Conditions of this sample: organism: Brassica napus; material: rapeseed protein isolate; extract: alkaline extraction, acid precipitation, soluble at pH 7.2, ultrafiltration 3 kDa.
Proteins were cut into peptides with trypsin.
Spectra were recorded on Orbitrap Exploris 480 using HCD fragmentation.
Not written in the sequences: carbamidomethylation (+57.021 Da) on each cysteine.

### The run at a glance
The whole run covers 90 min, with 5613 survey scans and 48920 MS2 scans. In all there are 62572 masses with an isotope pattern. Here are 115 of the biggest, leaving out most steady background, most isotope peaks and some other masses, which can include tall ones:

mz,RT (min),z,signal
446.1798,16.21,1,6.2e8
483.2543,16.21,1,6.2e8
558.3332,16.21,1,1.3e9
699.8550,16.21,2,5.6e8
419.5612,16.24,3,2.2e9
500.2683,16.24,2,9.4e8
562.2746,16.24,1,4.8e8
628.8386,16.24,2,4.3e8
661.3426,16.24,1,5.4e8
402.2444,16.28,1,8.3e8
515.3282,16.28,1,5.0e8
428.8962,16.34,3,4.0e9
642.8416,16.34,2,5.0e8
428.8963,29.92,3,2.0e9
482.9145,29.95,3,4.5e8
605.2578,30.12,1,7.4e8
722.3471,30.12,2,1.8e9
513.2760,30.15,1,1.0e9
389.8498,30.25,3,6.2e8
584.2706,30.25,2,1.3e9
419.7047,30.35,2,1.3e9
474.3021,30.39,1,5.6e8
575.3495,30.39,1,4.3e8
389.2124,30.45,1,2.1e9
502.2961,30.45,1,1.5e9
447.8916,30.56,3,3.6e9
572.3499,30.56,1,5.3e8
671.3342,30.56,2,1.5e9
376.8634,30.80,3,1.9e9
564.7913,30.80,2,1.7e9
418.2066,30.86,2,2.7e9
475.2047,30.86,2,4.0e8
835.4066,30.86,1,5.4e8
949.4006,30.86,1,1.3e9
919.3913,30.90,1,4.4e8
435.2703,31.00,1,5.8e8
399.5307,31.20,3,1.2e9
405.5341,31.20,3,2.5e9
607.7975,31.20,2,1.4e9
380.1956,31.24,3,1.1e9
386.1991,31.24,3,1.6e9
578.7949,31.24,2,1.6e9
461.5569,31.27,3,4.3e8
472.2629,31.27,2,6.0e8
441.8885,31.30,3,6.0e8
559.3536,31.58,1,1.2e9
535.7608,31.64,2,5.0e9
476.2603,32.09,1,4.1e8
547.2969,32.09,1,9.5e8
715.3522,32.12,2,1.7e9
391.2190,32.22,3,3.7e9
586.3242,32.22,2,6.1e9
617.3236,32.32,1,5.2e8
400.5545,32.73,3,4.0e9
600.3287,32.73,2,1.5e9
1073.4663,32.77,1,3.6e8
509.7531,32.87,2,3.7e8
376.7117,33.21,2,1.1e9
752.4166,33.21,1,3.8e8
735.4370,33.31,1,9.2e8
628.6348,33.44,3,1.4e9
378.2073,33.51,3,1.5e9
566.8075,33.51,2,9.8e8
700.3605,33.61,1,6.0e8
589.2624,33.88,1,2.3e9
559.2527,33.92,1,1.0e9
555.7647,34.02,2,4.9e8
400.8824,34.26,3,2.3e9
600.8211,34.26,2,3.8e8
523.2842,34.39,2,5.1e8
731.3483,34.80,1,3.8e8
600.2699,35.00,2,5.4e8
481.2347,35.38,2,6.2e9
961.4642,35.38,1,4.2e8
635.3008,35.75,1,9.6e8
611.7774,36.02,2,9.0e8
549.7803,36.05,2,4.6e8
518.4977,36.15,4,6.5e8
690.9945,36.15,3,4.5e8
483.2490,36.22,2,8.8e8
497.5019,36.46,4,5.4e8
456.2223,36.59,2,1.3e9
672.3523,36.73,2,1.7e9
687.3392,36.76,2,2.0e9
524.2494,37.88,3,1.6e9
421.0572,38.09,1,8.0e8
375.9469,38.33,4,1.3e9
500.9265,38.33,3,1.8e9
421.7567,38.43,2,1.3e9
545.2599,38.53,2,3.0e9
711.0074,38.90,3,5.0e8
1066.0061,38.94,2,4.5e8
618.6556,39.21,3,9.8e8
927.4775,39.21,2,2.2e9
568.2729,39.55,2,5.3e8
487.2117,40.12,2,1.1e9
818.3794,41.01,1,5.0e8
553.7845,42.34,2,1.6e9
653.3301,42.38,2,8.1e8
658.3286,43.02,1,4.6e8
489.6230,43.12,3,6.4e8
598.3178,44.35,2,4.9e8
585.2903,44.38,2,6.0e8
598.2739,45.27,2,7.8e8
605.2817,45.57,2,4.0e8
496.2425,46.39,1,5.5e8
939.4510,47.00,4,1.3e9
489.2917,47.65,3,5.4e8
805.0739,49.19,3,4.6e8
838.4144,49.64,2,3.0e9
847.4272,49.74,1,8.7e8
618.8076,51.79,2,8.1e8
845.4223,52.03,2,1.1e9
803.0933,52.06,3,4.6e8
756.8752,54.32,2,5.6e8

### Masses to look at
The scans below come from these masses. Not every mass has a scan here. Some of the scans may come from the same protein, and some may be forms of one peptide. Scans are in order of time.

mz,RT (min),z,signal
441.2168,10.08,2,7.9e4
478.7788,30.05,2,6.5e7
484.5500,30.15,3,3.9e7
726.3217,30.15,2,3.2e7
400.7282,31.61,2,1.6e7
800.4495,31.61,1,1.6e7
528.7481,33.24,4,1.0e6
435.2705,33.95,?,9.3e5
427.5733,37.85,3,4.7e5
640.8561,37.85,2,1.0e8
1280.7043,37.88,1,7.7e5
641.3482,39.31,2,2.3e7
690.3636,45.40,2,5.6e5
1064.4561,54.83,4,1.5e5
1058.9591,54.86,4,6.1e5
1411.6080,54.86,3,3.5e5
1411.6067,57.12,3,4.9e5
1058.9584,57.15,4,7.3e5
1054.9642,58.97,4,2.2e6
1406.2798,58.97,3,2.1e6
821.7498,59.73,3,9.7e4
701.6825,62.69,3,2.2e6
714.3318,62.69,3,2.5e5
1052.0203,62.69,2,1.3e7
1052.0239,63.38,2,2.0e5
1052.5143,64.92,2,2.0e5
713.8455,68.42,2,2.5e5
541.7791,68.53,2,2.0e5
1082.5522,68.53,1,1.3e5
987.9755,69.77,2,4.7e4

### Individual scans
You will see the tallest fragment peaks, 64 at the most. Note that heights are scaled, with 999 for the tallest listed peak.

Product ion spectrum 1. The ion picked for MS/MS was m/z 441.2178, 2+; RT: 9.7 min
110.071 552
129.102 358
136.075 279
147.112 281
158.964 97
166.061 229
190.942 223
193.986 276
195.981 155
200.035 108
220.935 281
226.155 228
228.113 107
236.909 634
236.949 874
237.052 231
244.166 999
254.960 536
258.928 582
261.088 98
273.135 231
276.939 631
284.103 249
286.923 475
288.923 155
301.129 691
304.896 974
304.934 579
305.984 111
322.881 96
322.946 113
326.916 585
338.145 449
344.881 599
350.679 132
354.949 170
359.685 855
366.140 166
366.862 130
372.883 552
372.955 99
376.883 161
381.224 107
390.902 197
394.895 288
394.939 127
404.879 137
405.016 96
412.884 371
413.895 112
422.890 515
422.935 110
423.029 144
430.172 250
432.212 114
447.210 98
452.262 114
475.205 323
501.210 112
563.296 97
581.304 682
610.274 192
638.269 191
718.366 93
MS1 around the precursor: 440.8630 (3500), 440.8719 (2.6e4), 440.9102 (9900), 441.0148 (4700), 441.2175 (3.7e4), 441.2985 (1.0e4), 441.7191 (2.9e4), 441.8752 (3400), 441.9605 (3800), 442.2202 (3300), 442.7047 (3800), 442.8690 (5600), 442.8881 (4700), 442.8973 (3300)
Fragment ions: 147.112 y1 +K, 244.166 y2 +P, 381.224 y3 +H, 452.262 y4 +A, 581.304 y5 +E, 718.366 y6 +H, 359.685 y6++, 301.129 b2 +YH, 430.172 b3 +E, 501.210 b4 +A, 638.269 b5 +H, 129.102 y1-H2O, 226.155 y2-H2O, 563.296 y5-H2O, 350.679 y6-H2O++, 273.135 a2, 610.274 a5, 432.212 precursor-H2O++, 338.145 int(HEA), 475.205 int(HEAH), 110.071 imm. H, 136.075 imm. Y
Candidates: {"YHEAHPK": "99%"}

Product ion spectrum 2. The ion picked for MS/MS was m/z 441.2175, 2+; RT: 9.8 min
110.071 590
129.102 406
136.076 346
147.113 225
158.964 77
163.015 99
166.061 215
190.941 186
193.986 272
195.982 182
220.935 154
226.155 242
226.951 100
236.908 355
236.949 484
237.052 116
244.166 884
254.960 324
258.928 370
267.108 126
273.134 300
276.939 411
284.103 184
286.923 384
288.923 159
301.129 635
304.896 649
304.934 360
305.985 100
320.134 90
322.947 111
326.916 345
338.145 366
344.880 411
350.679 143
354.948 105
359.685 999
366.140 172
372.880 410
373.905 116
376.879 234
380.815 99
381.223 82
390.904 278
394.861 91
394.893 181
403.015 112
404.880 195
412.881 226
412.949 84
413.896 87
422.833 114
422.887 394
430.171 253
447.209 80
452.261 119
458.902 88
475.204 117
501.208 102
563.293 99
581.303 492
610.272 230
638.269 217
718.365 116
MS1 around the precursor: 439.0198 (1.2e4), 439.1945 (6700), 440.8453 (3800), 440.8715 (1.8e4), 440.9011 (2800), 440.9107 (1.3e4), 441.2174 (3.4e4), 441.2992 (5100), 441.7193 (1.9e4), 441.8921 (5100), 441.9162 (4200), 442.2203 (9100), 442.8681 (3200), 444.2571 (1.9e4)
Same precursor as scan 1 and at about the same time. Recurring here: scan 1's b5, y1, y2, y3, y4, y5, y6 and y6++.
Fragment ions: 147.113 y1 +K, 244.166 y2 +P, 381.223 y3 +H, 452.261 y4 +A, 581.303 y5 +E, 718.365 y6 +H, 359.685 y6++, 301.129 b2 +YH, 430.171 b3 +E, 501.208 b4 +A, 638.269 b5 +H, 129.102 y1-H2O, 226.155 y2-H2O, 563.293 y5-H2O, 350.679 y6-H2O++, 273.134 a2, 610.272 a5, 320.134 int(HEA-H2O), 338.145 int(HEA), 475.204 int(HEAH), 110.071 imm. H, 136.076 imm. Y
Candidates: {"YHEAHPK": "99%"}

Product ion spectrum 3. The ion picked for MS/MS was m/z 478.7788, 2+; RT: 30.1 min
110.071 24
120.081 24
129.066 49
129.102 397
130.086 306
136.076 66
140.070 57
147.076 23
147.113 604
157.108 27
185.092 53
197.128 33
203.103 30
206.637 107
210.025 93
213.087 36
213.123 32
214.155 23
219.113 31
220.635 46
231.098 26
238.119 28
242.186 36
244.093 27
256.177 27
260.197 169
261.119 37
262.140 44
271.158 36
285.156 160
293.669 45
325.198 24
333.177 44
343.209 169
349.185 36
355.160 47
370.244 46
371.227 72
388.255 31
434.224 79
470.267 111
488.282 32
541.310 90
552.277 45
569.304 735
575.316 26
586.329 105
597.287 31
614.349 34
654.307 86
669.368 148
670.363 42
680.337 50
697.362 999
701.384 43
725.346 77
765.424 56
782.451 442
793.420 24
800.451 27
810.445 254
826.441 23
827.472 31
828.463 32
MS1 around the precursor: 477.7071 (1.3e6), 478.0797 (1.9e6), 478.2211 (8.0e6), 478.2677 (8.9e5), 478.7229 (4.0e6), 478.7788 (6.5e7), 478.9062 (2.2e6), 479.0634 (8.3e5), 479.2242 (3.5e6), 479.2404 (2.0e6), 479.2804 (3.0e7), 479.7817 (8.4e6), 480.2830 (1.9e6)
Fragment ions: 147.113 y1 +K, 260.197 y2 +I, 388.255 y3 +Q, 614.349 y5 +PE, 701.384 y6 +S, 800.451 y7 +V, 256.177 b2 +RV, 343.209 b3 +S, 220.635 b4++ +P, 569.304 b5 +E, 285.156 b5++, 697.362 b6 +Q, 349.185 b6++, 810.445 b7 +I, 129.102 y1-H2O, 130.086 y1-NH3, 242.186 y2-H2O, 370.244 y3-H2O, 371.227 y3-NH3, 325.198 b3-H2O, 552.277 b5-NH3, 680.337 b6-NH3, 793.420 b7-NH3, 541.310 a5, 669.368 a6, 782.451 a7, 470.267 precursor-NH3++, 185.092 int(SP), 355.160 int(PEQ)
Candidates: {"RVSPEQIK": "99%"}

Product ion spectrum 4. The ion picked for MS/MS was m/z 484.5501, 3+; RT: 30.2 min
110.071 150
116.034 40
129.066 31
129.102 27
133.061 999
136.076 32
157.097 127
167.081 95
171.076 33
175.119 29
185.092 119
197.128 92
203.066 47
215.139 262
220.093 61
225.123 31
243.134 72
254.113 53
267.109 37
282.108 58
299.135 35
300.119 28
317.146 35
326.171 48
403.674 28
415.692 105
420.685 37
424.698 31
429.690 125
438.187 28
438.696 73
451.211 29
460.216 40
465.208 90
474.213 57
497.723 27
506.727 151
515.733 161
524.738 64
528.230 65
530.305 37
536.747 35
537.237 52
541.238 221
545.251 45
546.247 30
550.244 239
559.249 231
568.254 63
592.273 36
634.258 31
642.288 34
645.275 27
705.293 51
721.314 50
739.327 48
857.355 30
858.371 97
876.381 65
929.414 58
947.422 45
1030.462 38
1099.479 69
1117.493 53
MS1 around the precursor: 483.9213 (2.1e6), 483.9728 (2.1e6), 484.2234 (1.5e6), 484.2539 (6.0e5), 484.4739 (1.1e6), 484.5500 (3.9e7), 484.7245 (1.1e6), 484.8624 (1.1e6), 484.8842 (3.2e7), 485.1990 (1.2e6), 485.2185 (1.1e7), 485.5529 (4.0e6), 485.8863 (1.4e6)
Fragment ions: 133.061 y1 +N, 220.093 y2 +S, 317.146 y3 +P, 243.134 b2 +EL, 739.327 b6, 876.381 b7 +H, 438.696 b7++, 947.422 b8 +A, 474.213 b8++, 524.738 b9++ +T, 568.254 b10++ +S, 116.034 y1-NH3, 203.066 y2-NH3, 299.135 y3-H2O, 300.119 y3-NH3, 225.123 b2-H2O, 326.171 b3-H2O, 592.273 b5-H2O, 721.314 b6-H2O, 858.371 b7-H2O, 429.690 b7-H2O++, 929.414 b8-H2O, 465.208 b8-H2O++, 1030.462 b9-H2O, 515.733 b9-H2O++, 1117.493 b10-H2O, 559.249 b10-H2O++, 215.139 a2, 157.097 int(SP-CO), 167.081 int(SP-H2O), 185.092 int(SP), 267.109 int(EH), 110.071 imm. H
Candidates: {"ELTEHEHATSPSN": "99%"}

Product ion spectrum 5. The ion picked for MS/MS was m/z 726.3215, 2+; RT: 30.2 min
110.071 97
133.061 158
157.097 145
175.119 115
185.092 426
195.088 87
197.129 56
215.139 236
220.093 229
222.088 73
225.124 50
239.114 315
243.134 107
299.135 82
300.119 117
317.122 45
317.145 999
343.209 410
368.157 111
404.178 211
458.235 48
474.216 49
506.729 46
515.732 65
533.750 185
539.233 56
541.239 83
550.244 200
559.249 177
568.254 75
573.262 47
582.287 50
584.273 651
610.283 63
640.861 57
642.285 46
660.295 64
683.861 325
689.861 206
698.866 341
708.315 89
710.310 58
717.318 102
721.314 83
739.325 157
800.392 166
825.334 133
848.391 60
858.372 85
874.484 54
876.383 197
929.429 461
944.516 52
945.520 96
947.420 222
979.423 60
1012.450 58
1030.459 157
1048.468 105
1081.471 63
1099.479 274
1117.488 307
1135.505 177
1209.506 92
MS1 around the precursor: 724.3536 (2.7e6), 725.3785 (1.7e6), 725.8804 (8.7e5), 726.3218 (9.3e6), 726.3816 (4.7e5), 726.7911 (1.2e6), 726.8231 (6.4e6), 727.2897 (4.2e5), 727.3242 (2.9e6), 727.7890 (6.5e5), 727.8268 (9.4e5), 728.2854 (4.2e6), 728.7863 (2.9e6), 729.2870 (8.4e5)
The same neutral mass as scan 4, in a different charge state and at about the same time. Shared peaks include scan 4's b6, b7, b8, b8++, b10++, y1, y2 and y3.
Fragment ions: 133.061 y1 +N, 220.093 y2 +S, 317.145 y3 +P, 404.178 y4 +S, 979.423 y9, 1209.506 y11 +TE, 243.134 b2 +EL, 610.283 b5 +TEH, 739.325 b6 +E, 876.383 b7 +H, 947.420 b8 +A, 474.216 b8++, 1048.468 b9 +T, 1135.505 b10 +S, 568.254 b10++, 660.295 b12++ +PS, 299.135 y3-H2O, 300.119 y3-NH3, 825.334 y8-NH3, 225.124 b2-H2O, 721.314 b6-H2O, 858.372 b7-H2O, 1030.459 b9-H2O, 515.732 b9-H2O++, 1117.488 b10-H2O, 559.249 b10-H2O++, 215.139 a2, 582.287 a5, 848.391 a7, 717.318 precursor-H2O++, 157.097 int(SP-CO), 185.092 int(SP), 368.157 int(TEH), 110.071 imm. H
Candidates: {"ELTEHEHATSPSN": "99%"}

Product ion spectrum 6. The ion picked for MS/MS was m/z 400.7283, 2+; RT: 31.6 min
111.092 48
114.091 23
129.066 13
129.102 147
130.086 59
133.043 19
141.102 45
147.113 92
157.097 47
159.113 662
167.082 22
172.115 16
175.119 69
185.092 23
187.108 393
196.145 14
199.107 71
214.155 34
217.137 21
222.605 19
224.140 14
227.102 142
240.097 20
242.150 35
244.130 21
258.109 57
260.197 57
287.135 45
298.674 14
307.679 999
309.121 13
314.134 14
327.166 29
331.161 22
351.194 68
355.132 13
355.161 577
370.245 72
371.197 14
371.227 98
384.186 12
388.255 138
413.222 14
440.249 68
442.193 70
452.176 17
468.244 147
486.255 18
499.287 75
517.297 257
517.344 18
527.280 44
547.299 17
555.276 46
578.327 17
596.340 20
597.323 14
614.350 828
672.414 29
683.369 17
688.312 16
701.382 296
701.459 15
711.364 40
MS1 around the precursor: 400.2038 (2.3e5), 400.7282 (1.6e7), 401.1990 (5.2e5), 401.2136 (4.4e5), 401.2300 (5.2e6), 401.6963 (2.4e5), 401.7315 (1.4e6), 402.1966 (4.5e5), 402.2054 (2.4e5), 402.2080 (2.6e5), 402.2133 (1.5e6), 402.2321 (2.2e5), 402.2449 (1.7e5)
Relative to scan 3, this peptide measures about 156.10 Da lighter. Shared peaks include that scan's y1, y2, y3, y5 and y6. Moved by the same mass: scan 3's b3 to 187.108 (b2 here).
Fragment ions: 147.113 y1 +K, 260.197 y2 +I, 388.255 y3 +Q, 517.297 y4 +E, 614.350 y5 +P, 307.679 y5++, 701.382 y6 +S, 351.194 y6++, 187.108 b2 +VS, 129.102 y1-H2O, 130.086 y1-NH3, 370.245 y3-H2O, 371.227 y3-NH3, 499.287 y4-H2O, 596.340 y5-H2O, 597.323 y5-NH3, 298.674 y5-H2O++, 683.369 y6-H2O, 159.113 a2, 157.097 int(SP-CO), 167.082 int(SP-H2O), 185.092 int(SP), 199.107 int(PE-CO), 214.155 int(QI-CO), 227.102 int(PE), 240.097 int(EQ-H2O), 242.150 int(QI), 258.109 int(EQ), 314.134 int(SPE), 355.161 int(PEQ), 442.193 int(SPEQ), 468.244 int(PEQI)
Candidates: {"VSPEQIK": "99%"}

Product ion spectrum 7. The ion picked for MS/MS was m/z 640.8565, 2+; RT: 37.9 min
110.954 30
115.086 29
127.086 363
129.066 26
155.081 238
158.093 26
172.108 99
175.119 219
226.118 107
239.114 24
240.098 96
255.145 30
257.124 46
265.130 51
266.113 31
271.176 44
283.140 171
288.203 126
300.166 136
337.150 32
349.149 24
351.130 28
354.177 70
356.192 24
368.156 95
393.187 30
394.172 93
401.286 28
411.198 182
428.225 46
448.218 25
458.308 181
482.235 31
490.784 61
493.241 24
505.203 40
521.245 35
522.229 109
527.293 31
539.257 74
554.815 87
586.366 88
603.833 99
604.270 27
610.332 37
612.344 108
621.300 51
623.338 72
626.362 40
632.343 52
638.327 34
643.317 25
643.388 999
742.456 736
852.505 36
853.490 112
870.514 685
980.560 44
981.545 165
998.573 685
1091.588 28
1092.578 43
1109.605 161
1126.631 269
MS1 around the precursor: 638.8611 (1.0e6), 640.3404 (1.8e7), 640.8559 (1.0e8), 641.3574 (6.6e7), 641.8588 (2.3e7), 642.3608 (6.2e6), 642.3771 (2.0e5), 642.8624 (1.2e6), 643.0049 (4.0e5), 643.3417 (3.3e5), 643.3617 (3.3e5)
Fragment ions: 175.119 y1 +R, 288.203 y2 +I, 401.286 y3 +I, 458.308 y4 +G, 586.366 y5 +Q, 643.388 y6 +G, 742.456 y7 +V, 870.514 y8 +Q, 998.573 y9 +Q, 1126.631 y10 +Q, 612.344 y11++ +P, 155.081 b2 +GP, 283.140 b3 +Q, 411.198 b4 +Q, 539.257 b5 +Q, 638.327 b6 +V, 158.093 y1-NH3, 271.176 y2-NH3, 626.362 y6-NH3, 853.490 y8-NH3, 981.545 y9-NH3, 1109.605 y10-NH3, 603.833 y11-NH3++, 265.130 b3-H2O, 266.113 b3-NH3, 393.187 b4-H2O, 394.172 b4-NH3, 521.245 b5-H2O, 522.229 b5-NH3, 621.300 b6-NH3, 127.086 a2, 255.145 a3, 610.332 a6, 632.343 precursor-NH3++, 226.118 int(PQ), 257.124 int(QQ), 354.177 int(PQQ), 356.192 int(QQV), 482.235 int(PQQQ)
Candidates: {"GPQQQVGQGIIR": "99%"}

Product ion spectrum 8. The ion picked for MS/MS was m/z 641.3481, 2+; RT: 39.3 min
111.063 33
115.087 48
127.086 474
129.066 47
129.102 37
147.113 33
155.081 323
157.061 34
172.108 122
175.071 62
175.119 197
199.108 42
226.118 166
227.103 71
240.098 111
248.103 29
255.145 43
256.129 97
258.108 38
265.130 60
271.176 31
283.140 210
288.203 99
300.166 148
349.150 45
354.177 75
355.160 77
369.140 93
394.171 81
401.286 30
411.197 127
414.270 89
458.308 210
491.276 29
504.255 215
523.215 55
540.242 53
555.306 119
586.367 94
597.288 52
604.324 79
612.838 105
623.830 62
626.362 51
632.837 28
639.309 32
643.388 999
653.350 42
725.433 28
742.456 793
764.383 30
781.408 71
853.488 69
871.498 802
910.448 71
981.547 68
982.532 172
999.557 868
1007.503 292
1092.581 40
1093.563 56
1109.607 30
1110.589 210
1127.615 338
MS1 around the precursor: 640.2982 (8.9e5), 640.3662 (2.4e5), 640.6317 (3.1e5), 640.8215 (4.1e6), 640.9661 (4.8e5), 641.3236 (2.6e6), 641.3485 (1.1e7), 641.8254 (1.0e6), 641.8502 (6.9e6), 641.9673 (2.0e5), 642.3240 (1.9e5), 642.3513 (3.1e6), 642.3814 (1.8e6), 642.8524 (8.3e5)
Fragment ions: 175.119 y1 +R, 288.203 y2 +I, 401.286 y3 +I, 458.308 y4 +G, 586.367 y5 +Q, 643.388 y6 +G, 742.456 y7 +V, 871.498 y8 +E, 999.557 y9 +Q, 1127.615 y10 +Q, 612.838 y11++ +P, 155.081 b2 +GP, 283.140 b3 +Q, 411.197 b4 +Q, 540.242 b5 +E, 639.309 b6 +V, 271.176 y2-NH3, 626.362 y6-NH3, 725.433 y7-NH3, 853.488 y8-H2O, 981.547 y9-H2O, 982.532 y9-NH3, 491.276 y9-H2O++, 1109.607 y10-H2O, 1110.589 y10-NH3, 555.306 y10-H2O++, 604.324 y11-NH3++, 265.130 b3-H2O, 394.171 b4-NH3, 523.215 b5-NH3, 127.086 a2, 255.145 a3, 632.837 precursor-NH3++, 226.118 int(PQ), 240.098 int(QE-H2O), 258.108 int(QE), 354.177 int(PQQ)
Candidates: {"GPQQEVGQGIIR": "99%"}

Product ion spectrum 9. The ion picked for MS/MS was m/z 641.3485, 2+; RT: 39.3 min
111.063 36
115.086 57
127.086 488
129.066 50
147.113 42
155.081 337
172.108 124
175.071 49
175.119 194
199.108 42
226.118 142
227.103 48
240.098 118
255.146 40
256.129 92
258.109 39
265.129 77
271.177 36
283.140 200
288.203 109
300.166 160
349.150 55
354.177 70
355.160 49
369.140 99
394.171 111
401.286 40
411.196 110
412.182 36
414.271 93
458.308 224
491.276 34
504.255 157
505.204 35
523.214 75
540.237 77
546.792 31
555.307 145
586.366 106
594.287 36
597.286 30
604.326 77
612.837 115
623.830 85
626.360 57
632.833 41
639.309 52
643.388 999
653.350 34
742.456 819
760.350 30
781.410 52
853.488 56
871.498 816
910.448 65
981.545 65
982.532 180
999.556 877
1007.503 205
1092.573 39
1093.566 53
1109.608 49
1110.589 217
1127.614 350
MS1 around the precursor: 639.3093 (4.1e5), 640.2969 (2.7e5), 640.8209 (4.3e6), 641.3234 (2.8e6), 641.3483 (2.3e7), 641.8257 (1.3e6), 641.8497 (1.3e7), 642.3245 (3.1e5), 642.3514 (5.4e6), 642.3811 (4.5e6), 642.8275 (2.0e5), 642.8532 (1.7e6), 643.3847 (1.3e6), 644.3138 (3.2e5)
Same precursor as scan 8 and at about the same time. Shared peaks include scan 8's y4, y5, y6, y7, y8, y9, y10 and y11++.
Fragment ions: 175.119 y1 +R, 288.203 y2 +I, 401.286 y3 +I, 458.308 y4 +G, 586.366 y5 +Q, 643.388 y6 +G, 742.456 y7 +V, 871.498 y8 +E, 999.556 y9 +Q, 1127.614 y10 +Q, 612.837 y11++ +P, 155.081 b2 +GP, 283.140 b3 +Q, 411.196 b4 +Q, 540.237 b5 +E, 639.309 b6 +V, 271.177 y2-NH3, 626.360 y6-NH3, 853.488 y8-H2O, 981.545 y9-H2O, 982.532 y9-NH3, 491.276 y9-H2O++, 1109.608 y10-H2O, 1110.589 y10-NH3, 555.307 y10-H2O++, 604.326 y11-NH3++, 265.129 b3-H2O, 394.171 b4-NH3, 523.214 b5-NH3, 127.086 a2, 255.146 a3, 632.833 precursor-NH3++, 226.118 int(PQ), 240.098 int(QE-H2O), 258.109 int(QE), 354.177 int(PQQ)
Candidates: {"GPQQEVGQGIIR": "99%"}

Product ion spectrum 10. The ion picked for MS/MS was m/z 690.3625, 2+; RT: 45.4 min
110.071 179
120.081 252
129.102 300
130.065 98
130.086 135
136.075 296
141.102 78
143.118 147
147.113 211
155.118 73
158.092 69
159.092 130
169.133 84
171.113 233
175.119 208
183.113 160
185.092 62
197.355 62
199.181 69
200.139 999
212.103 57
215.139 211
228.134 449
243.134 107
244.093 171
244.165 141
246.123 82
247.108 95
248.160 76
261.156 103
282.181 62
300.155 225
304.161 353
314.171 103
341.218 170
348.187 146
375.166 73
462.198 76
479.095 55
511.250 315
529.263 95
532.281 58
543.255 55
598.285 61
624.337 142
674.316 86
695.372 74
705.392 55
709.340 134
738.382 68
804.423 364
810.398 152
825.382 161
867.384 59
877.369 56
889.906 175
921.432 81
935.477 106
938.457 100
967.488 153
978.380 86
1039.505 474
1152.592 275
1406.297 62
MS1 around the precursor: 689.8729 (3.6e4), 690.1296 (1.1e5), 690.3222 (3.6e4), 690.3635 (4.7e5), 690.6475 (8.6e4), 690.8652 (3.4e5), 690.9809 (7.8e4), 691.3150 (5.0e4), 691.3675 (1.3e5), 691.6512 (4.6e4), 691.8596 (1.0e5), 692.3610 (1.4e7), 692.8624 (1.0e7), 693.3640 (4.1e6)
Fragment ions: 147.113 y1 +K, 261.156 y2 +N, 348.187 y3 +S, 511.250 y4 +Y, 624.337 y5 +I, 695.372 y6 +A, 810.398 y7 +D, 938.457 y8 +Q, 1039.505 y9 +T, 1152.592 y10 +L, 228.134 b2 +NL, 341.218 b3 +L, 129.102 y1-H2O, 130.086 y1-NH3, 921.432 y8-NH3, 738.382 b7-H2O, 200.139 a2, 215.139 int(LT), 244.093 int(QD), 300.155 int(DAI), 136.075 imm. Y
Candidates: {"NLLTQDAIYSNK": "99%"}

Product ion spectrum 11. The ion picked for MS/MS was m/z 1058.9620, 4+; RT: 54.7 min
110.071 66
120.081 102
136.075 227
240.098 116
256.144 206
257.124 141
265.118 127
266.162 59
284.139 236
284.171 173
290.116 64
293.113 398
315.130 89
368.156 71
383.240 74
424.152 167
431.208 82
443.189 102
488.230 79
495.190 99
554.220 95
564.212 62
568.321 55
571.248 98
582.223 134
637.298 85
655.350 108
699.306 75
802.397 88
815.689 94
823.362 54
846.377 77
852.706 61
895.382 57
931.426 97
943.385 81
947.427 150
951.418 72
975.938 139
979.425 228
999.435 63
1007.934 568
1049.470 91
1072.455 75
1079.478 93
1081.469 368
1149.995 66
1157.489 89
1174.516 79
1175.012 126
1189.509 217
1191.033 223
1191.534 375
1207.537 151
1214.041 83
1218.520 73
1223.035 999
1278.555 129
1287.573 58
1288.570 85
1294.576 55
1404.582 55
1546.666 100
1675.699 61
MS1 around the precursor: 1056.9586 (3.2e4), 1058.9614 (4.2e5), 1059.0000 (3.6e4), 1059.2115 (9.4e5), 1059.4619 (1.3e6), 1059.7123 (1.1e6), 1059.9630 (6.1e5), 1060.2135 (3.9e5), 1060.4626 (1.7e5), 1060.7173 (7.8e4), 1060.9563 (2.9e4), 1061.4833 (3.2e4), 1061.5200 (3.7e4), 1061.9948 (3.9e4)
Fragment ions: 284.171 y2 +HK, 383.240 y3 +V, 568.321 y5 +GQ, 655.350 y6 +S, 931.426 y8 +EM[+15.9949], 1189.509 y10 +EE, 1546.666 y13 +EEV, 1675.699 y14 +E, 979.425 y17++ +PGQ, 1007.934 y18++ +G, 1081.469 y19++ +F, 1174.516 y20++ +W, 1223.035 y21++ +P, 815.689 y21+++, 293.113 b2 +YE, 424.152 b3 +M, 495.190 b4 +A, 582.223 b5 +S, 943.385 b8 +PYT, 1218.520 b10 +FQ, 1404.582 b12 +GE, 266.162 y2-H2O, 947.427 y17-CH4SO++, 975.938 y18-CH4SO++, 1049.470 y19-CH4SO++, 1191.033 y21-CH4SO++, 1278.555 y22-NH3++, 564.212 b5-H2O, 265.118 a2, 256.144 int(PW-CO), 257.124 int(QQ), 284.139 int(PW), 290.116 int(MAS), 315.130 int(QGE), 431.208 int(PWF), 443.189 int(QGEQ), 488.230 int(PWFG), 637.298 int(PYTFQ), 110.071 imm. H, 120.081 imm. F, 136.075 imm. Y, 1175.012 y20++ 13C, 1191.534 y21-CH4SO++ 13C
Candidates: {"YEMASPYTFQGEQQQPWFGPGQEEEVEEEM[+15.9949]SGQVHK": "99%"}

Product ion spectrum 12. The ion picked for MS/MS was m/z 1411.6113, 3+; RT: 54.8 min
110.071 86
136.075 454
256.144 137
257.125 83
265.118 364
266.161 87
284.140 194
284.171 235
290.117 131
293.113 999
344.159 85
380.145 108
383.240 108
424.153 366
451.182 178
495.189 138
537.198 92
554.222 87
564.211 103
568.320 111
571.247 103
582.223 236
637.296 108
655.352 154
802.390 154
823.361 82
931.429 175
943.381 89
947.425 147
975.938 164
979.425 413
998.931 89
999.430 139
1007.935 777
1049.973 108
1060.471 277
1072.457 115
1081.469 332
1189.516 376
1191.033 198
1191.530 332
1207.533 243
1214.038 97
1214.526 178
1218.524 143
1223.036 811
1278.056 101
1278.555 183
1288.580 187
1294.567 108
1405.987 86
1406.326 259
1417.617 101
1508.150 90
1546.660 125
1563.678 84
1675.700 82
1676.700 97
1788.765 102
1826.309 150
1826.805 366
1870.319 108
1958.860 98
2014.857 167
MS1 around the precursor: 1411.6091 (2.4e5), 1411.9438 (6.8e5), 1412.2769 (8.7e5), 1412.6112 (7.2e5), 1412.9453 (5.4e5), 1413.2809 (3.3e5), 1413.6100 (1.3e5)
The same neutral mass as scan 11, at another charge and at about the same time. The peaks in common include scan 11's y8, y10, y13, y14, y17++, y18++, y19++ and y21++.
Fragment ions: 284.171 y2 +HK, 383.240 y3 +V, 568.320 y5 +GQ, 655.352 y6 +S, 802.390 y7 +M[+15.9949], 931.429 y8 +E, 1060.471 y9 +E, 1189.516 y10 +E, 1288.580 y11 +V, 1417.617 y12 +E, 1546.660 y13 +E, 1675.700 y14 +E, 979.425 y17++ +PGQ, 2014.857 y18 +G, 1007.935 y18++, 1081.469 y19++ +F, 1223.036 y21++ +PW, 1508.150 y26++, 1826.309 y31++, 293.113 b2 +YE, 424.153 b3 +M, 495.189 b4 +A, 582.223 b5 +S, 943.381 b8 +PYT, 1788.765 b15, 266.161 y2-H2O, 947.425 y17-CH4SO++, 975.938 y18-CH4SO++, 998.931 y18-H2O++, 999.430 y18-NH3++, 1191.033 y21-CH4SO++, 1214.038 y21-H2O++, 1214.526 y21-NH3++, 1278.056 y22-H2O++, 1278.555 y22-NH3++, 1563.678 y27-NH3++, 564.211 b5-H2O, 265.118 a2, 256.144 int(PW-CO), 257.125 int(QQ), 284.140 int(PW), 290.117 int(MAS), 637.296 int(PYTFQ), 110.071 imm. H, 136.075 imm. Y, 1191.530 y21-CH4SO++ 13C, 1676.700 y14 13C, 1826.805 y31++ 13C
Candidates: {"YEMASPYTFQGEQQQPWFGPGQEEEVEEEM[+15.9949]SGQVHK": "99%"}

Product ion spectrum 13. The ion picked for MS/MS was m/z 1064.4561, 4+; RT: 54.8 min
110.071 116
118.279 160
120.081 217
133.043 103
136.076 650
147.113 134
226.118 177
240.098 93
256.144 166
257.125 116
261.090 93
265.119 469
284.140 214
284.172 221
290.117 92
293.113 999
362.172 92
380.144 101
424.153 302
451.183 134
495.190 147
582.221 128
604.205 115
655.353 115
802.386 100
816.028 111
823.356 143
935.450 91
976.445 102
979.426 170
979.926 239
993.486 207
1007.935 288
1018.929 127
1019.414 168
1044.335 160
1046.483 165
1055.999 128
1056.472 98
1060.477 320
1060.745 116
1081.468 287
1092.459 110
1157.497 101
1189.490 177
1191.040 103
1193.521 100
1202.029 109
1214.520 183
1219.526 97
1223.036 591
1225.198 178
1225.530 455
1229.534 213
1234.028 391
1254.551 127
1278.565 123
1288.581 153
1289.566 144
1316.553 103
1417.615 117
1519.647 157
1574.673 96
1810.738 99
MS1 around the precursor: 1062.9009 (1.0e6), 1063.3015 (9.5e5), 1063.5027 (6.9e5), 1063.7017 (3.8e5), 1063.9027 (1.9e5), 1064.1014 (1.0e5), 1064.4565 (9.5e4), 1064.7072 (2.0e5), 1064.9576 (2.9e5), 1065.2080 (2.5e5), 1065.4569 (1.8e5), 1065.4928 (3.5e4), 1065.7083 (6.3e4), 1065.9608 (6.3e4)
Fragment ions: 147.113 y1 +K, 284.172 y2 +H, 655.353 y6, 1018.929 y18++, 1092.459 y19++ +F, 1234.028 y21++ +PW, 1225.198 y31+++, 293.113 b2 +YE, 424.153 b3 +M, 495.190 b4 +A, 582.221 b5 +S, 1417.615 y24-NH3++, 1574.673 y27-NH3++, 265.119 a2, 290.117 int(MAS), 362.172 int(PYT), 110.071 imm. H, 120.081 imm. F, 136.076 imm. Y, 1225.530 y31+++ 13C
Candidates: {"YEMASPYTFQGEQQQPWFGPGQEEEVEEEMSGQVHK and a potassium ion in place of a proton (+37.956 Da), position not fixed by the fragments": "40%"}

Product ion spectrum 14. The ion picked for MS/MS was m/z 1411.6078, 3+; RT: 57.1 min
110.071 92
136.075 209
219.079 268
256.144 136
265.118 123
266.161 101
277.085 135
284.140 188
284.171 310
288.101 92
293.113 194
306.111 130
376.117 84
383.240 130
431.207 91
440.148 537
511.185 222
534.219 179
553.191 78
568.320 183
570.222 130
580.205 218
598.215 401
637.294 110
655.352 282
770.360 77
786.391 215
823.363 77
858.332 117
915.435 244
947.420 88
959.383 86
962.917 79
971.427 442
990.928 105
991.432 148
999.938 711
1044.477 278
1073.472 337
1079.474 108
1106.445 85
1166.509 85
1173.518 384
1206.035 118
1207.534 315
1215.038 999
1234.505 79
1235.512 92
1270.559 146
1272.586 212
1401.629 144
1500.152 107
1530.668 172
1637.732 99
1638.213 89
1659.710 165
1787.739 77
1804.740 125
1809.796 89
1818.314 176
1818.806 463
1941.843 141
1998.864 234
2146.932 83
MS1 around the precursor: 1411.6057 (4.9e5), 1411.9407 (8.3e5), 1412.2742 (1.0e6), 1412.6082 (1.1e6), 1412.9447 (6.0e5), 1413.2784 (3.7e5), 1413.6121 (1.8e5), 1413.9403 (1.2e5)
The same precursor as scan 12, but 2 min later. A modification may sit on another residue here, which would move the fragments between the two sites. Shared peaks include scan 12's b2, y2, y3, y5 and y6.
Fragment ions: 284.171 y2 +HK, 383.240 y3 +V, 568.320 y5 +GQ, 655.352 y6 +S, 786.391 y7 +M, 915.435 y8 +E, 1044.477 y9 +E, 1173.518 y10 +E, 1272.586 y11 +V, 1401.629 y12 +E, 1530.668 y13 +E, 1659.710 y14 +E, 1941.843 y17 +PGQ, 971.427 y17++, 1998.864 y18 +G, 999.938 y18++, 1073.472 y19++ +F, 1166.509 y20++ +W, 1215.038 y21++ +P, 1500.152 y26++, 1637.732 y28++ +FQ, 1818.314 y31++ +PYT, 293.113 b2 +YE, 440.148 b3 +M[+15.9949], 511.185 b4 +A, 598.215 b5 +S, 858.332 b7 +PY, 959.383 b8 +T, 1106.445 b9 +F, 1234.505 b10 +Q, 1804.740 b15, 266.161 y2-H2O, 962.917 y17-NH3++, 990.928 y18-H2O++, 991.432 y18-NH3++, 1206.035 y21-H2O++, 1270.559 y22-NH3++, 1809.796 y31-NH3++, 534.219 b5-CH4SO, 580.205 b5-H2O, 265.118 a2, 570.222 a5, 219.079 int(M[+15.9949]A), 256.144 int(PW-CO), 277.085 int(EM[+15.9949]), 284.140 int(PW), 288.101 int(M[+15.9949]AS-H2O), 306.111 int(M[+15.9949]AS), 431.207 int(PWF), 637.294 int(PYTFQ), 110.071 imm. H, 136.075 imm. Y, 1235.512 b10 13C, 1818.806 y31++ 13C
Candidates: {"YEM[+15.9949]ASPYTFQGEQQQPWFGPGQEEEVEEEMSGQVHK": "99%"}

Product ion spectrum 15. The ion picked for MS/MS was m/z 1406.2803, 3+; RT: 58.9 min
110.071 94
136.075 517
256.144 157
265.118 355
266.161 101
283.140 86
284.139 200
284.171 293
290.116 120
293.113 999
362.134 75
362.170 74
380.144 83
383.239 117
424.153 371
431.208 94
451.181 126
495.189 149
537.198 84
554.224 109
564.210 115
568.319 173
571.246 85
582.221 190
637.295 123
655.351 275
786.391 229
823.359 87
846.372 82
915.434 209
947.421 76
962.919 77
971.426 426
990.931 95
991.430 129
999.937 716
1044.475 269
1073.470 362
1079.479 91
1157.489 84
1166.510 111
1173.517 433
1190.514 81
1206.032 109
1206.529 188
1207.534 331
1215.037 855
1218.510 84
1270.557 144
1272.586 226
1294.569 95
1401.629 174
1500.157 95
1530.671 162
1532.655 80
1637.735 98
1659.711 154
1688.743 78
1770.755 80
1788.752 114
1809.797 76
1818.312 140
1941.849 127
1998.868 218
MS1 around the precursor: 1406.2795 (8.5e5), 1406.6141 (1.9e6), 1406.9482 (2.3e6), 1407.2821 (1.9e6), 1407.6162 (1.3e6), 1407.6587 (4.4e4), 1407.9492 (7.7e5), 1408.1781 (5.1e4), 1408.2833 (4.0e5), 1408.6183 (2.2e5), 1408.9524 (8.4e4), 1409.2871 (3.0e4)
Against scan 14, this peptide measures about 15.98 Da lighter. Shared peaks include that scan's y17++, y18, y18++, y19++, y20++, y21++, y26++ and y31++. Moved by the same mass: scan 14's b5 to 582.221, b10 to 1218.510, b15 to 1788.752.
Fragment ions: 284.171 y2 +HK, 383.239 y3 +V, 568.319 y5 +GQ, 655.351 y6 +S, 786.391 y7 +M, 915.434 y8 +E, 1044.475 y9 +E, 1173.517 y10 +E, 1272.586 y11 +V, 1401.629 y12 +E, 1530.671 y13 +E, 1659.711 y14 +E, 1941.849 y17 +PGQ, 971.426 y17++, 1998.868 y18 +G, 999.937 y18++, 1073.470 y19++ +F, 1166.510 y20++ +W, 1215.037 y21++ +P, 1500.157 y26++, 1818.312 y31++, 293.113 b2 +YE, 424.153 b3 +M, 495.189 b4 +A, 582.221 b5 +S, 1218.510 b10, 1788.752 b15, 266.161 y2-H2O, 962.919 y17-NH3++, 990.931 y18-H2O++, 991.430 y18-NH3++, 1206.032 y21-H2O++, 1206.529 y21-NH3++, 1270.557 y22-NH3++, 1809.797 y31-NH3++, 564.210 b5-H2O, 1770.755 b15-H2O, 265.118 a2, 554.224 a5, 1190.514 a10, 256.144 int(PW-CO), 283.140 int(PGQ), 284.139 int(PW), 290.116 int(MAS), 362.170 int(PYT), 431.208 int(PWF), 637.295 int(PYTFQ), 110.071 imm. H, 136.075 imm. Y
Candidates: {"YEMASPYTFQGEQQQPWFGPGQEEEVEEEMSGQVHK": "99%"}

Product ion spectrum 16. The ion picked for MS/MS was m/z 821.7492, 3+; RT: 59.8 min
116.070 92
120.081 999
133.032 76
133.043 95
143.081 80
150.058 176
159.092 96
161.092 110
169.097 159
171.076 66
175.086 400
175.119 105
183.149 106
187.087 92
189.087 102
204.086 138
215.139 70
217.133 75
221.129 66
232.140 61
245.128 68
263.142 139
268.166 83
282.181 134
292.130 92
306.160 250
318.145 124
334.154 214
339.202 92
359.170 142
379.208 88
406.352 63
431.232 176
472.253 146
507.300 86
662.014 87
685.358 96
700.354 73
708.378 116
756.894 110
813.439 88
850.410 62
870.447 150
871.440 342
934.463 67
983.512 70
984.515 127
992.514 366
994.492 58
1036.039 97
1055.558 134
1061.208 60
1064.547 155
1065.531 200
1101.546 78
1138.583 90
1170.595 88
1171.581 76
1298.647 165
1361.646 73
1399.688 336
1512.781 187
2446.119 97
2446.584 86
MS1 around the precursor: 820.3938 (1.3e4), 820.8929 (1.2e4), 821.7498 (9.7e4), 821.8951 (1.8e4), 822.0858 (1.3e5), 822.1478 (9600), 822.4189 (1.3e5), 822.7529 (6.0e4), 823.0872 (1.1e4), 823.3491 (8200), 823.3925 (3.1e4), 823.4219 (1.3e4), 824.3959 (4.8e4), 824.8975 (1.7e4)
Fragment ions: 175.119 y1 +R, 232.140 y2 +G, 379.208 y3 +F, 507.300 y4 +K, 708.378 y6 +SN, 871.440 y7 +Y, 984.515 y8 +I, 1055.558 y9 +A, 1170.595 y10 +D, 1298.647 y11 +Q, 1399.688 y12 +T, 700.354 y12++, 1512.781 y13 +L, 756.894 y13++, 813.439 y14++ +L, 870.447 y15++ +N, 992.514 y17++ +PF, 1036.039 y18++ +S, 189.087 b2 +ST, 1064.547 b10, 983.512 y17-H2O++, 171.076 b2-H2O, 318.145 b3-H2O, 161.092 a2, 215.139 int(LT), 217.133 int(PF-CO), 245.128 int(PF), 292.130 int(FGS), 359.170 int(PFN), 472.253 int(PFNL), 120.081 imm. F
Candidates: {"STFGSPFNLLTQDAIYSNKFGR": "99%"}

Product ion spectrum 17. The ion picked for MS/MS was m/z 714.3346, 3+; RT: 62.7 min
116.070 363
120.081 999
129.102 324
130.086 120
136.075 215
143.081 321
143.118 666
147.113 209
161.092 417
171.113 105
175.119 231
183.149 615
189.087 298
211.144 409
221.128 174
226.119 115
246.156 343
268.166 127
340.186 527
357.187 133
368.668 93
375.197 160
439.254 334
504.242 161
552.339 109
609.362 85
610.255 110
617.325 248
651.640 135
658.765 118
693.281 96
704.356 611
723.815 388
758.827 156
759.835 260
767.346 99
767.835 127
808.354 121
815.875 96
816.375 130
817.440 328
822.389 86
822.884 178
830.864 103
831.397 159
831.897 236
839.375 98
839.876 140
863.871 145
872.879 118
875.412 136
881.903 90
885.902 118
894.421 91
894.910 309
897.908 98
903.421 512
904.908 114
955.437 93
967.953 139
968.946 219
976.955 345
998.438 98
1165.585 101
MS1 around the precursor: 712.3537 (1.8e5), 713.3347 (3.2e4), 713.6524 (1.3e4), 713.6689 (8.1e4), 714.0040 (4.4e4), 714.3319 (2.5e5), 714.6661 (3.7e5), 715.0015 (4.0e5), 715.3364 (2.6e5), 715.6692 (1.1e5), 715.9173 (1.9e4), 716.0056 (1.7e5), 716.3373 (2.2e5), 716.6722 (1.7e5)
Fragment ions: none
Candidates: unassigned

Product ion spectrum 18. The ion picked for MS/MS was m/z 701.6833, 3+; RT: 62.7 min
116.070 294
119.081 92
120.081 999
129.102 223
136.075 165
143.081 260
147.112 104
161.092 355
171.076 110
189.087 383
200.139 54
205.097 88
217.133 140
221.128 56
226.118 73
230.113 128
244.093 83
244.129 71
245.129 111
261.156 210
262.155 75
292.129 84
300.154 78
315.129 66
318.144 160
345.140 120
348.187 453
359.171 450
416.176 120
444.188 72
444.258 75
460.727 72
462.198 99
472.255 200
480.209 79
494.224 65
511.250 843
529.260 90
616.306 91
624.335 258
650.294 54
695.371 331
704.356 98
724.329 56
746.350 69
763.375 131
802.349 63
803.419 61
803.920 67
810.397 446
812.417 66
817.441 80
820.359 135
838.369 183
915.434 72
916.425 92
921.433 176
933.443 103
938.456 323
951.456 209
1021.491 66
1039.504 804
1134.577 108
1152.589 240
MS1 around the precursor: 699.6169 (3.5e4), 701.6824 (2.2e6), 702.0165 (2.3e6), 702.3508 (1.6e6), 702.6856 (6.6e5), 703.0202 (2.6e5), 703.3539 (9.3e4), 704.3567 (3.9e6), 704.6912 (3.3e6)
Relative to scan 16, this peptide measures about 360.20 Da lighter. Recurring here: scan 16's b2. Moved by the same mass: scan 16's y6 to 348.187 (y3 here), y7 to 511.250 (y4 here), y9 to 695.371 (y6 here), y10 to 810.397 (y7 here), y11 to 938.456 (y8 here).
Fragment ions: 147.112 y1 +K, 261.156 y2 +N, 348.187 y3 +S, 511.250 y4 +Y, 624.335 y5 +I, 695.371 y6 +A, 810.397 y7 +D, 938.456 y8 +Q, 1039.504 y9 +T, 1152.589 y10 +L, 812.417 y14++, 189.087 b2 +ST, 480.209 b5 +FGS, 724.329 b7 +PF, 838.369 b8 +N, 951.456 b9 +L, 129.102 y1-H2O, 244.129 y2-NH3, 494.224 y4-NH3, 921.433 y8-NH3, 460.727 y8-H2O++, 1021.491 y9-H2O, 1134.577 y10-H2O, 803.419 y14-H2O++, 171.076 b2-H2O, 318.144 b3-H2O, 462.198 b5-H2O, 820.359 b8-H2O, 933.443 b9-H2O, 161.092 a2, 205.097 int(FG), 217.133 int(PF-CO), 230.113 int(TQ), 244.093 int(QD), 245.129 int(PF), 292.129 int(FGS), 300.154 int(DAI), 315.129 int(QDA), 345.140 int(TQD), 359.171 int(PFN), 416.176 int(TQDA), 472.255 int(PFNL), 120.081 imm. F, 136.075 imm. Y, 803.920 y14-H2O++ 13C
Candidates: {"STFGSPFNLLTQDAIYSNK": "99%"}

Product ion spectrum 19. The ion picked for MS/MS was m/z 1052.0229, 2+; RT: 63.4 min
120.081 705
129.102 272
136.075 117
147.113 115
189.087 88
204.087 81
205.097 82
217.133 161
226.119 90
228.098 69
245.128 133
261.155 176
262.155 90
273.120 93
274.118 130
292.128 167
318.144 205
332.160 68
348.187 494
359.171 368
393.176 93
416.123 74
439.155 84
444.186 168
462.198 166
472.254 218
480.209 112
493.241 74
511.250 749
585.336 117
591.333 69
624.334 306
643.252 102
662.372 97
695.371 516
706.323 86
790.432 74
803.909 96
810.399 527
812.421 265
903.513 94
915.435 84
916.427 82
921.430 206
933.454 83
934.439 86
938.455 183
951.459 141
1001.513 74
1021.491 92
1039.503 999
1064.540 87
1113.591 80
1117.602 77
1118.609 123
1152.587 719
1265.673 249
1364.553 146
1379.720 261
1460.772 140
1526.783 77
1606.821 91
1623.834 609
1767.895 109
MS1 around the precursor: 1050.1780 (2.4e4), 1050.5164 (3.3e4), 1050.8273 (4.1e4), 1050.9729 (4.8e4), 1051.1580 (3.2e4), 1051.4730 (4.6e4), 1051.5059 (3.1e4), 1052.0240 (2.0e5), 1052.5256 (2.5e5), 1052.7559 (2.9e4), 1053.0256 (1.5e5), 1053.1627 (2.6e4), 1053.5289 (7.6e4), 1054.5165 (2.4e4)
Same neutral mass as scan 18, at another charge. The peaks in common include that scan's y4, y5, y6, y7, y8, y9, y10 and y14++.
Fragment ions: 147.113 y1 +K, 261.155 y2 +N, 348.187 y3 +S, 511.250 y4 +Y, 624.334 y5 +I, 695.371 y6 +A, 810.399 y7 +D, 938.455 y8 +Q, 1039.503 y9 +T, 1152.587 y10 +L, 1265.673 y11 +L, 1379.720 y12 +N, 1526.783 y13 +F, 1623.834 y14 +P, 812.421 y14++, 1767.895 y16 +GS, 189.087 b2 +ST, 393.176 b4 +FG, 480.209 b5 +S, 951.459 b9, 1064.540 b10 +L, 129.102 y1-H2O, 493.241 y4-H2O, 921.430 y8-NH3, 1021.491 y9-H2O, 1606.821 y14-NH3, 803.909 y14-NH3++, 318.144 b3-H2O, 462.198 b5-H2O, 706.323 b7-H2O, 205.097 int(FG), 217.133 int(PF-CO), 245.128 int(PF), 274.118 int(FGS-H2O), 292.128 int(FGS), 332.160 int(SPF), 359.171 int(PFN), 472.254 int(PFNL), 585.336 int(PFNLL), 120.081 imm. F, 136.075 imm. Y
Candidates: {"STFGSPFNLLTQDAIYSNK": "99%"}

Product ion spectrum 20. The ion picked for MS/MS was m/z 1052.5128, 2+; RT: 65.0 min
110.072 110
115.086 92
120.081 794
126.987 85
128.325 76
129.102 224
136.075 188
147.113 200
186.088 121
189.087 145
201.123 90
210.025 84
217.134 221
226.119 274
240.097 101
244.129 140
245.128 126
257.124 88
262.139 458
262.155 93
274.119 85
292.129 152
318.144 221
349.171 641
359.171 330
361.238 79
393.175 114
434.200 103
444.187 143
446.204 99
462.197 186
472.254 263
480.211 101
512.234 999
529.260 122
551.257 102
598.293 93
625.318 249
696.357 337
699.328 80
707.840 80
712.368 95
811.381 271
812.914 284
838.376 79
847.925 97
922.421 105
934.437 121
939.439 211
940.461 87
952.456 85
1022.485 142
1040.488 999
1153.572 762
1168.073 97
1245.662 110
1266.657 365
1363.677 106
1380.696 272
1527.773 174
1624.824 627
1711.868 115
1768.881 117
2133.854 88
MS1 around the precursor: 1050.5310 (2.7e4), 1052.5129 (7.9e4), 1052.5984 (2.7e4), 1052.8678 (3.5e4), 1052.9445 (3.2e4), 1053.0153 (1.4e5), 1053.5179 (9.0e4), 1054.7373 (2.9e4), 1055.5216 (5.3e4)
Against scan 19, this peptide measures about 0.98 Da heavier. Shared peaks include scan 19's b2, b4, b5 and y1. Moved by the same mass: scan 19's y2 to 262.139, y3 to 349.171, y4 to 512.234, y5 to 625.318, y6 to 696.357.
Fragment ions: 147.113 y1 +K, 262.139 y2 +N[+0.9840], 349.171 y3 +S, 512.234 y4 +Y, 625.318 y5 +I, 696.357 y6 +A, 811.381 y7 +D, 939.439 y8 +Q, 1040.488 y9 +T, 1153.572 y10 +L, 1266.657 y11 +L, 1380.696 y12 +N, 1527.773 y13 +F, 1624.824 y14 +P, 812.914 y14++, 1768.881 y16 +GS, 189.087 b2 +ST, 393.175 b4 +FG, 480.211 b5 +S, 838.376 b8 +PFN, 129.102 y1-H2O, 244.129 y2-H2O, 922.421 y8-NH3, 1022.485 y9-H2O, 1363.677 y12-NH3, 318.144 b3-H2O, 462.197 b5-H2O, 934.437 b9-NH3, 217.134 int(PF-CO), 245.128 int(PF), 274.119 int(FGS-H2O), 292.129 int(FGS), 359.171 int(PFN), 446.204 int(SPFN), 472.254 int(PFNL), 120.081 imm. F, 136.075 imm. Y
Candidates: {"STFGSPFNLLTQDAIYSN[+0.9840]K": "98%"}

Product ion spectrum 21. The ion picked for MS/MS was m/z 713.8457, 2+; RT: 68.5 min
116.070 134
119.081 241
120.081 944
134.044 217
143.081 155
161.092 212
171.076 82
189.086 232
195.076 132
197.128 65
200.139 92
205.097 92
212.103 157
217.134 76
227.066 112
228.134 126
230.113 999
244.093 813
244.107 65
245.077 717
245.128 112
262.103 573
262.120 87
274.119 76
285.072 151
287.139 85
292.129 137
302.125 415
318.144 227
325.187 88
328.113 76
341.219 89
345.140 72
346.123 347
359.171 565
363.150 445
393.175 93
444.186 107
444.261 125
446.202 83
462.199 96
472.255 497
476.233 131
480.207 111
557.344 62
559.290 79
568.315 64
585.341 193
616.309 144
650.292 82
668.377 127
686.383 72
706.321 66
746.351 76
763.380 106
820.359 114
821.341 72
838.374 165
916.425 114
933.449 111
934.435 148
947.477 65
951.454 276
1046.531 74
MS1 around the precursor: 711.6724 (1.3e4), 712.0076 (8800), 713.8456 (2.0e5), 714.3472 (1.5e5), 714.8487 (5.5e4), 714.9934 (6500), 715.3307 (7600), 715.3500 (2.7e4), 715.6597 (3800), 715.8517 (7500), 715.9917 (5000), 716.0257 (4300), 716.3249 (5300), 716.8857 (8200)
Relative to scan 18, the neutral mass is about 676.35 Da lighter. Shared peaks include scan 18's b2, b5, b8 and b9. Shifted by that mass: scan 18's y7 to 134.044 (y1 here), y8 to 262.103 (y2 here), y9 to 363.150 (y3 here), y10 to 476.233 (y4 here).
Fragment ions: 134.044 y1 +D, 262.103 y2 +Q, 363.150 y3 +T, 476.233 y4 +L, 947.477 y8, 189.086 b2 +ST, 393.175 b4 +FG, 480.207 b5 +S, 838.374 b8 +PFN, 951.454 b9 +L, 244.093 y2-H2O, 245.077 y2-NH3, 345.140 y3-H2O, 346.123 y3-NH3, 171.076 b2-H2O, 318.144 b3-H2O, 462.199 b5-H2O, 706.321 b7-H2O, 820.359 b8-H2O, 821.341 b8-NH3, 933.449 b9-H2O, 934.435 b9-NH3, 1046.531 b10-H2O, 161.092 a2, 200.139 int(NL-CO), 205.097 int(FG), 212.103 int(TQ-H2O), 217.134 int(PF-CO), 228.134 int(NL), 230.113 int(TQ), 245.128 int(PF), 262.120 int(FN), 274.119 int(FGS-H2O), 292.129 int(FGS), 341.219 int(NLL), 359.171 int(PFN), 446.202 int(SPFN), 472.255 int(PFNL), 585.341 int(PFNLL), 686.383 int(PFNLLT), 120.081 imm. F
Candidates: {"STFGSPFNLLTQD": "99%"}

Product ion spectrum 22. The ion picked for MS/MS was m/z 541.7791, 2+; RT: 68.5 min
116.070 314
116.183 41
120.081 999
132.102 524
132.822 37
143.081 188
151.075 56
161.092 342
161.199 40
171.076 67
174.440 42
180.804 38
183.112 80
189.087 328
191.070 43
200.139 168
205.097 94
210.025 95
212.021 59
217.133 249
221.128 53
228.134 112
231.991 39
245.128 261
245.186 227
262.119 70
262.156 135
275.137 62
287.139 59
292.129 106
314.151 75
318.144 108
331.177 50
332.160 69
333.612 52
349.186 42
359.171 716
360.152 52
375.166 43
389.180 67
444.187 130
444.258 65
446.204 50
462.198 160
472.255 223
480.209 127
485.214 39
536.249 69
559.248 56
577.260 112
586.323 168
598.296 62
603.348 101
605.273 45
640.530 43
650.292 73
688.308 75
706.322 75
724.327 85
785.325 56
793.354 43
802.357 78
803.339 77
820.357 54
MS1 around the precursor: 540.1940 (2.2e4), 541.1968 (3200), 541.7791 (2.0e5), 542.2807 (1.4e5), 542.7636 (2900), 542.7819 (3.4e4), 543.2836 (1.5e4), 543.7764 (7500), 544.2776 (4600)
Compared with scan 21, this peptide measures about 344.13 Da lighter. Shared peaks include scan 21's b2 and b5. Shifted by that mass: scan 21's y4 to 132.102 (y1 here), y8 to 603.348 (y5 here).
Fragment ions: 132.102 y1 +L, 245.186 y2 +L, 603.348 y5 +PFN, 189.087 b2 +ST, 480.209 b5 +FGS, 577.260 b6 +P, 724.327 b7 +F, 586.323 y5-NH3, 171.076 b2-H2O, 318.144 b3-H2O, 375.166 b4-H2O, 462.198 b5-H2O, 559.248 b6-H2O, 706.322 b7-H2O, 820.357 b8-H2O, 161.092 a2, 200.139 int(NL-CO), 205.097 int(FG), 217.133 int(PF-CO), 228.134 int(NL), 245.128 int(PF), 262.119 int(FN), 292.129 int(FGS), 314.151 int(SPF-H2O), 332.160 int(SPF), 359.171 int(PFN), 389.180 int(FGSP), 446.204 int(SPFN), 472.255 int(PFNL), 120.081 imm. F
Candidates: {"STFGSPFNLL": "99%"}

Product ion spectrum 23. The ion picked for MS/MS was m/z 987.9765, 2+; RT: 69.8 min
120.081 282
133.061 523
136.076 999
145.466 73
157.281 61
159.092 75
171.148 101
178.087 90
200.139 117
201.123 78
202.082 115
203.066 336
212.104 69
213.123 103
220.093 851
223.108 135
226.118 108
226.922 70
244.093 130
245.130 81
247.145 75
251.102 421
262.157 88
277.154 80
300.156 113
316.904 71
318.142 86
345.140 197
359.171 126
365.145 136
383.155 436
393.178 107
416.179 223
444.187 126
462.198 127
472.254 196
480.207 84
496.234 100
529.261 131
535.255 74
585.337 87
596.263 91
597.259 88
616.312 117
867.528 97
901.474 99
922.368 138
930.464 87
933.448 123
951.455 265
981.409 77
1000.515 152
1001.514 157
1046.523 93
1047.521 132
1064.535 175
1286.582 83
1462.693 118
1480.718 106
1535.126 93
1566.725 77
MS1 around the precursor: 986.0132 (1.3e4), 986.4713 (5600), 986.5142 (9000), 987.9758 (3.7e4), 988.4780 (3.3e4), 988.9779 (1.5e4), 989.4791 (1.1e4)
Compared with scan 18, this peptide measures about 128.09 Da lighter. Recurring here: that scan's b5 and b9. Moved by the same mass: scan 18's y2 to 133.061 (y1 here), y3 to 220.093 (y2 here), y4 to 383.155 (y3 here), y5 to 496.234 (y4 here).
Fragment ions: 133.061 y1 +N, 220.093 y2 +S, 383.155 y3 +Y, 496.234 y4 +I, 393.178 b4, 480.207 b5 +S, 951.455 b9, 1064.535 b10 +L, 202.082 y2-H2O, 203.066 y2-NH3, 365.145 y3-H2O, 318.142 b3-H2O, 462.198 b5-H2O, 933.448 b9-H2O, 1046.523 b10-H2O, 1047.521 b10-NH3, 1462.693 b14-NH3, 223.108 int(YS-CO), 244.093 int(QD), 245.130 int(PF), 251.102 int(YS), 277.154 int(IY), 300.156 int(DAI), 345.140 int(TQD), 359.171 int(PFN), 416.179 int(TQDA), 472.254 int(PFNL), 585.337 int(PFNLL), 120.081 imm. F, 136.076 imm. Y
Candidates: {"STFGSPFNLLTQDAIYSN": "90%"}

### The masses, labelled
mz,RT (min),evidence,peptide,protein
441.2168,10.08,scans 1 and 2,YHEAHPK,hypothetical protein (A0A078H9R3)
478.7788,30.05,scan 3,RVSPEQIK,hypothetical protein (A0A078H9R3)
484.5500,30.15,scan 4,ELTEHEHATSPSN,hypothetical protein (A0A078H9R3)
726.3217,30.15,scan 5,ELTEHEHATSPSN,hypothetical protein (A0A078H9R3)
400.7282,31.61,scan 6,VSPEQIK,hypothetical protein (A0A078H9R3)
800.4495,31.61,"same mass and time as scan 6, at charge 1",VSPEQIK,hypothetical protein (A0A078H9R3)
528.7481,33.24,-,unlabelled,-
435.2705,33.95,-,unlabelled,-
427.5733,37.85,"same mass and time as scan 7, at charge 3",GPQQQVGQGIIR,hypothetical protein (A0A078H9R3)
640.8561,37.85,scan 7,GPQQQVGQGIIR,hypothetical protein (A0A078H9R3)
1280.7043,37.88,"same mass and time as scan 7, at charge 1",GPQQQVGQGIIR,hypothetical protein (A0A078H9R3)
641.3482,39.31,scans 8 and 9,GPQQEVGQGIIR,hypothetical protein (A0A078H9R3) (or a close relative)
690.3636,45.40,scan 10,NLLTQDAIYSNK,hypothetical protein (A0A078H9R3)
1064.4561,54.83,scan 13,YEMASPYTFQGEQQQPWFGPGQEEEVEEEMSGQVHK with a potassium ion in place of a proton (+37.956 Da); the site is not settled (only a guess),"hypothetical protein (A0A078H9R3), if the peptide is right"
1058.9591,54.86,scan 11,YEMASPYTFQGEQQQPWFGPGQEEEVEEEM[+15.9949]SGQVHK,hypothetical protein (A0A078H9R3)
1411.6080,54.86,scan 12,YEMASPYTFQGEQQQPWFGPGQEEEVEEEM[+15.9949]SGQVHK,hypothetical protein (A0A078H9R3)
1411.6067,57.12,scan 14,YEM[+15.9949]ASPYTFQGEQQQPWFGPGQEEEVEEEMSGQVHK,hypothetical protein (A0A078H9R3)
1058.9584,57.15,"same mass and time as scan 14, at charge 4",YEM[+15.9949]ASPYTFQGEQQQPWFGPGQEEEVEEEMSGQVHK,hypothetical protein (A0A078H9R3)
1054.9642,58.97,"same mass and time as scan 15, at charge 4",YEMASPYTFQGEQQQPWFGPGQEEEVEEEMSGQVHK,hypothetical protein (A0A078H9R3)
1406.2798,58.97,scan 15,YEMASPYTFQGEQQQPWFGPGQEEEVEEEMSGQVHK,hypothetical protein (A0A078H9R3)
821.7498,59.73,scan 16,STFGSPFNLLTQDAIYSNKFGR,hypothetical protein (A0A078H9R3)
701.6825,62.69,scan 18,STFGSPFNLLTQDAIYSNK,hypothetical protein (A0A078H9R3)
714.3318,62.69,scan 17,unlabelled,-
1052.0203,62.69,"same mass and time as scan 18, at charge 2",STFGSPFNLLTQDAIYSNK,hypothetical protein (A0A078H9R3)
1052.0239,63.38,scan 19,STFGSPFNLLTQDAIYSNK,hypothetical protein (A0A078H9R3)
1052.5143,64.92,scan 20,STFGSPFNLLTQDAIYSN[+0.9840]K,hypothetical protein (A0A078H9R3)
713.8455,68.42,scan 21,STFGSPFNLLTQD,hypothetical protein (A0A078H9R3)
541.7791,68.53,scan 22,STFGSPFNLL,hypothetical protein (A0A078H9R3)
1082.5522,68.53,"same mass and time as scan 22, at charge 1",STFGSPFNLL,hypothetical protein (A0A078H9R3)
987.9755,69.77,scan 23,STFGSPFNLLTQDAIYSN,hypothetical protein (A0A078H9R3)

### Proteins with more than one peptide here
- Scans 1, 2, 3, 4, 5, 6, 7, 8, 9, 10, 11, 12, 14, 15, 16, 18, 19, 20, 21, 22 and 23: 13 peptides of hypothetical protein (BnaA01g24560D, A0A078H9R3). These scans cover residues 223-255, 270-298 and 342-377 of its 486 residues. 1 of the peptides could also come from a close relative. Scan 13 may belong here too.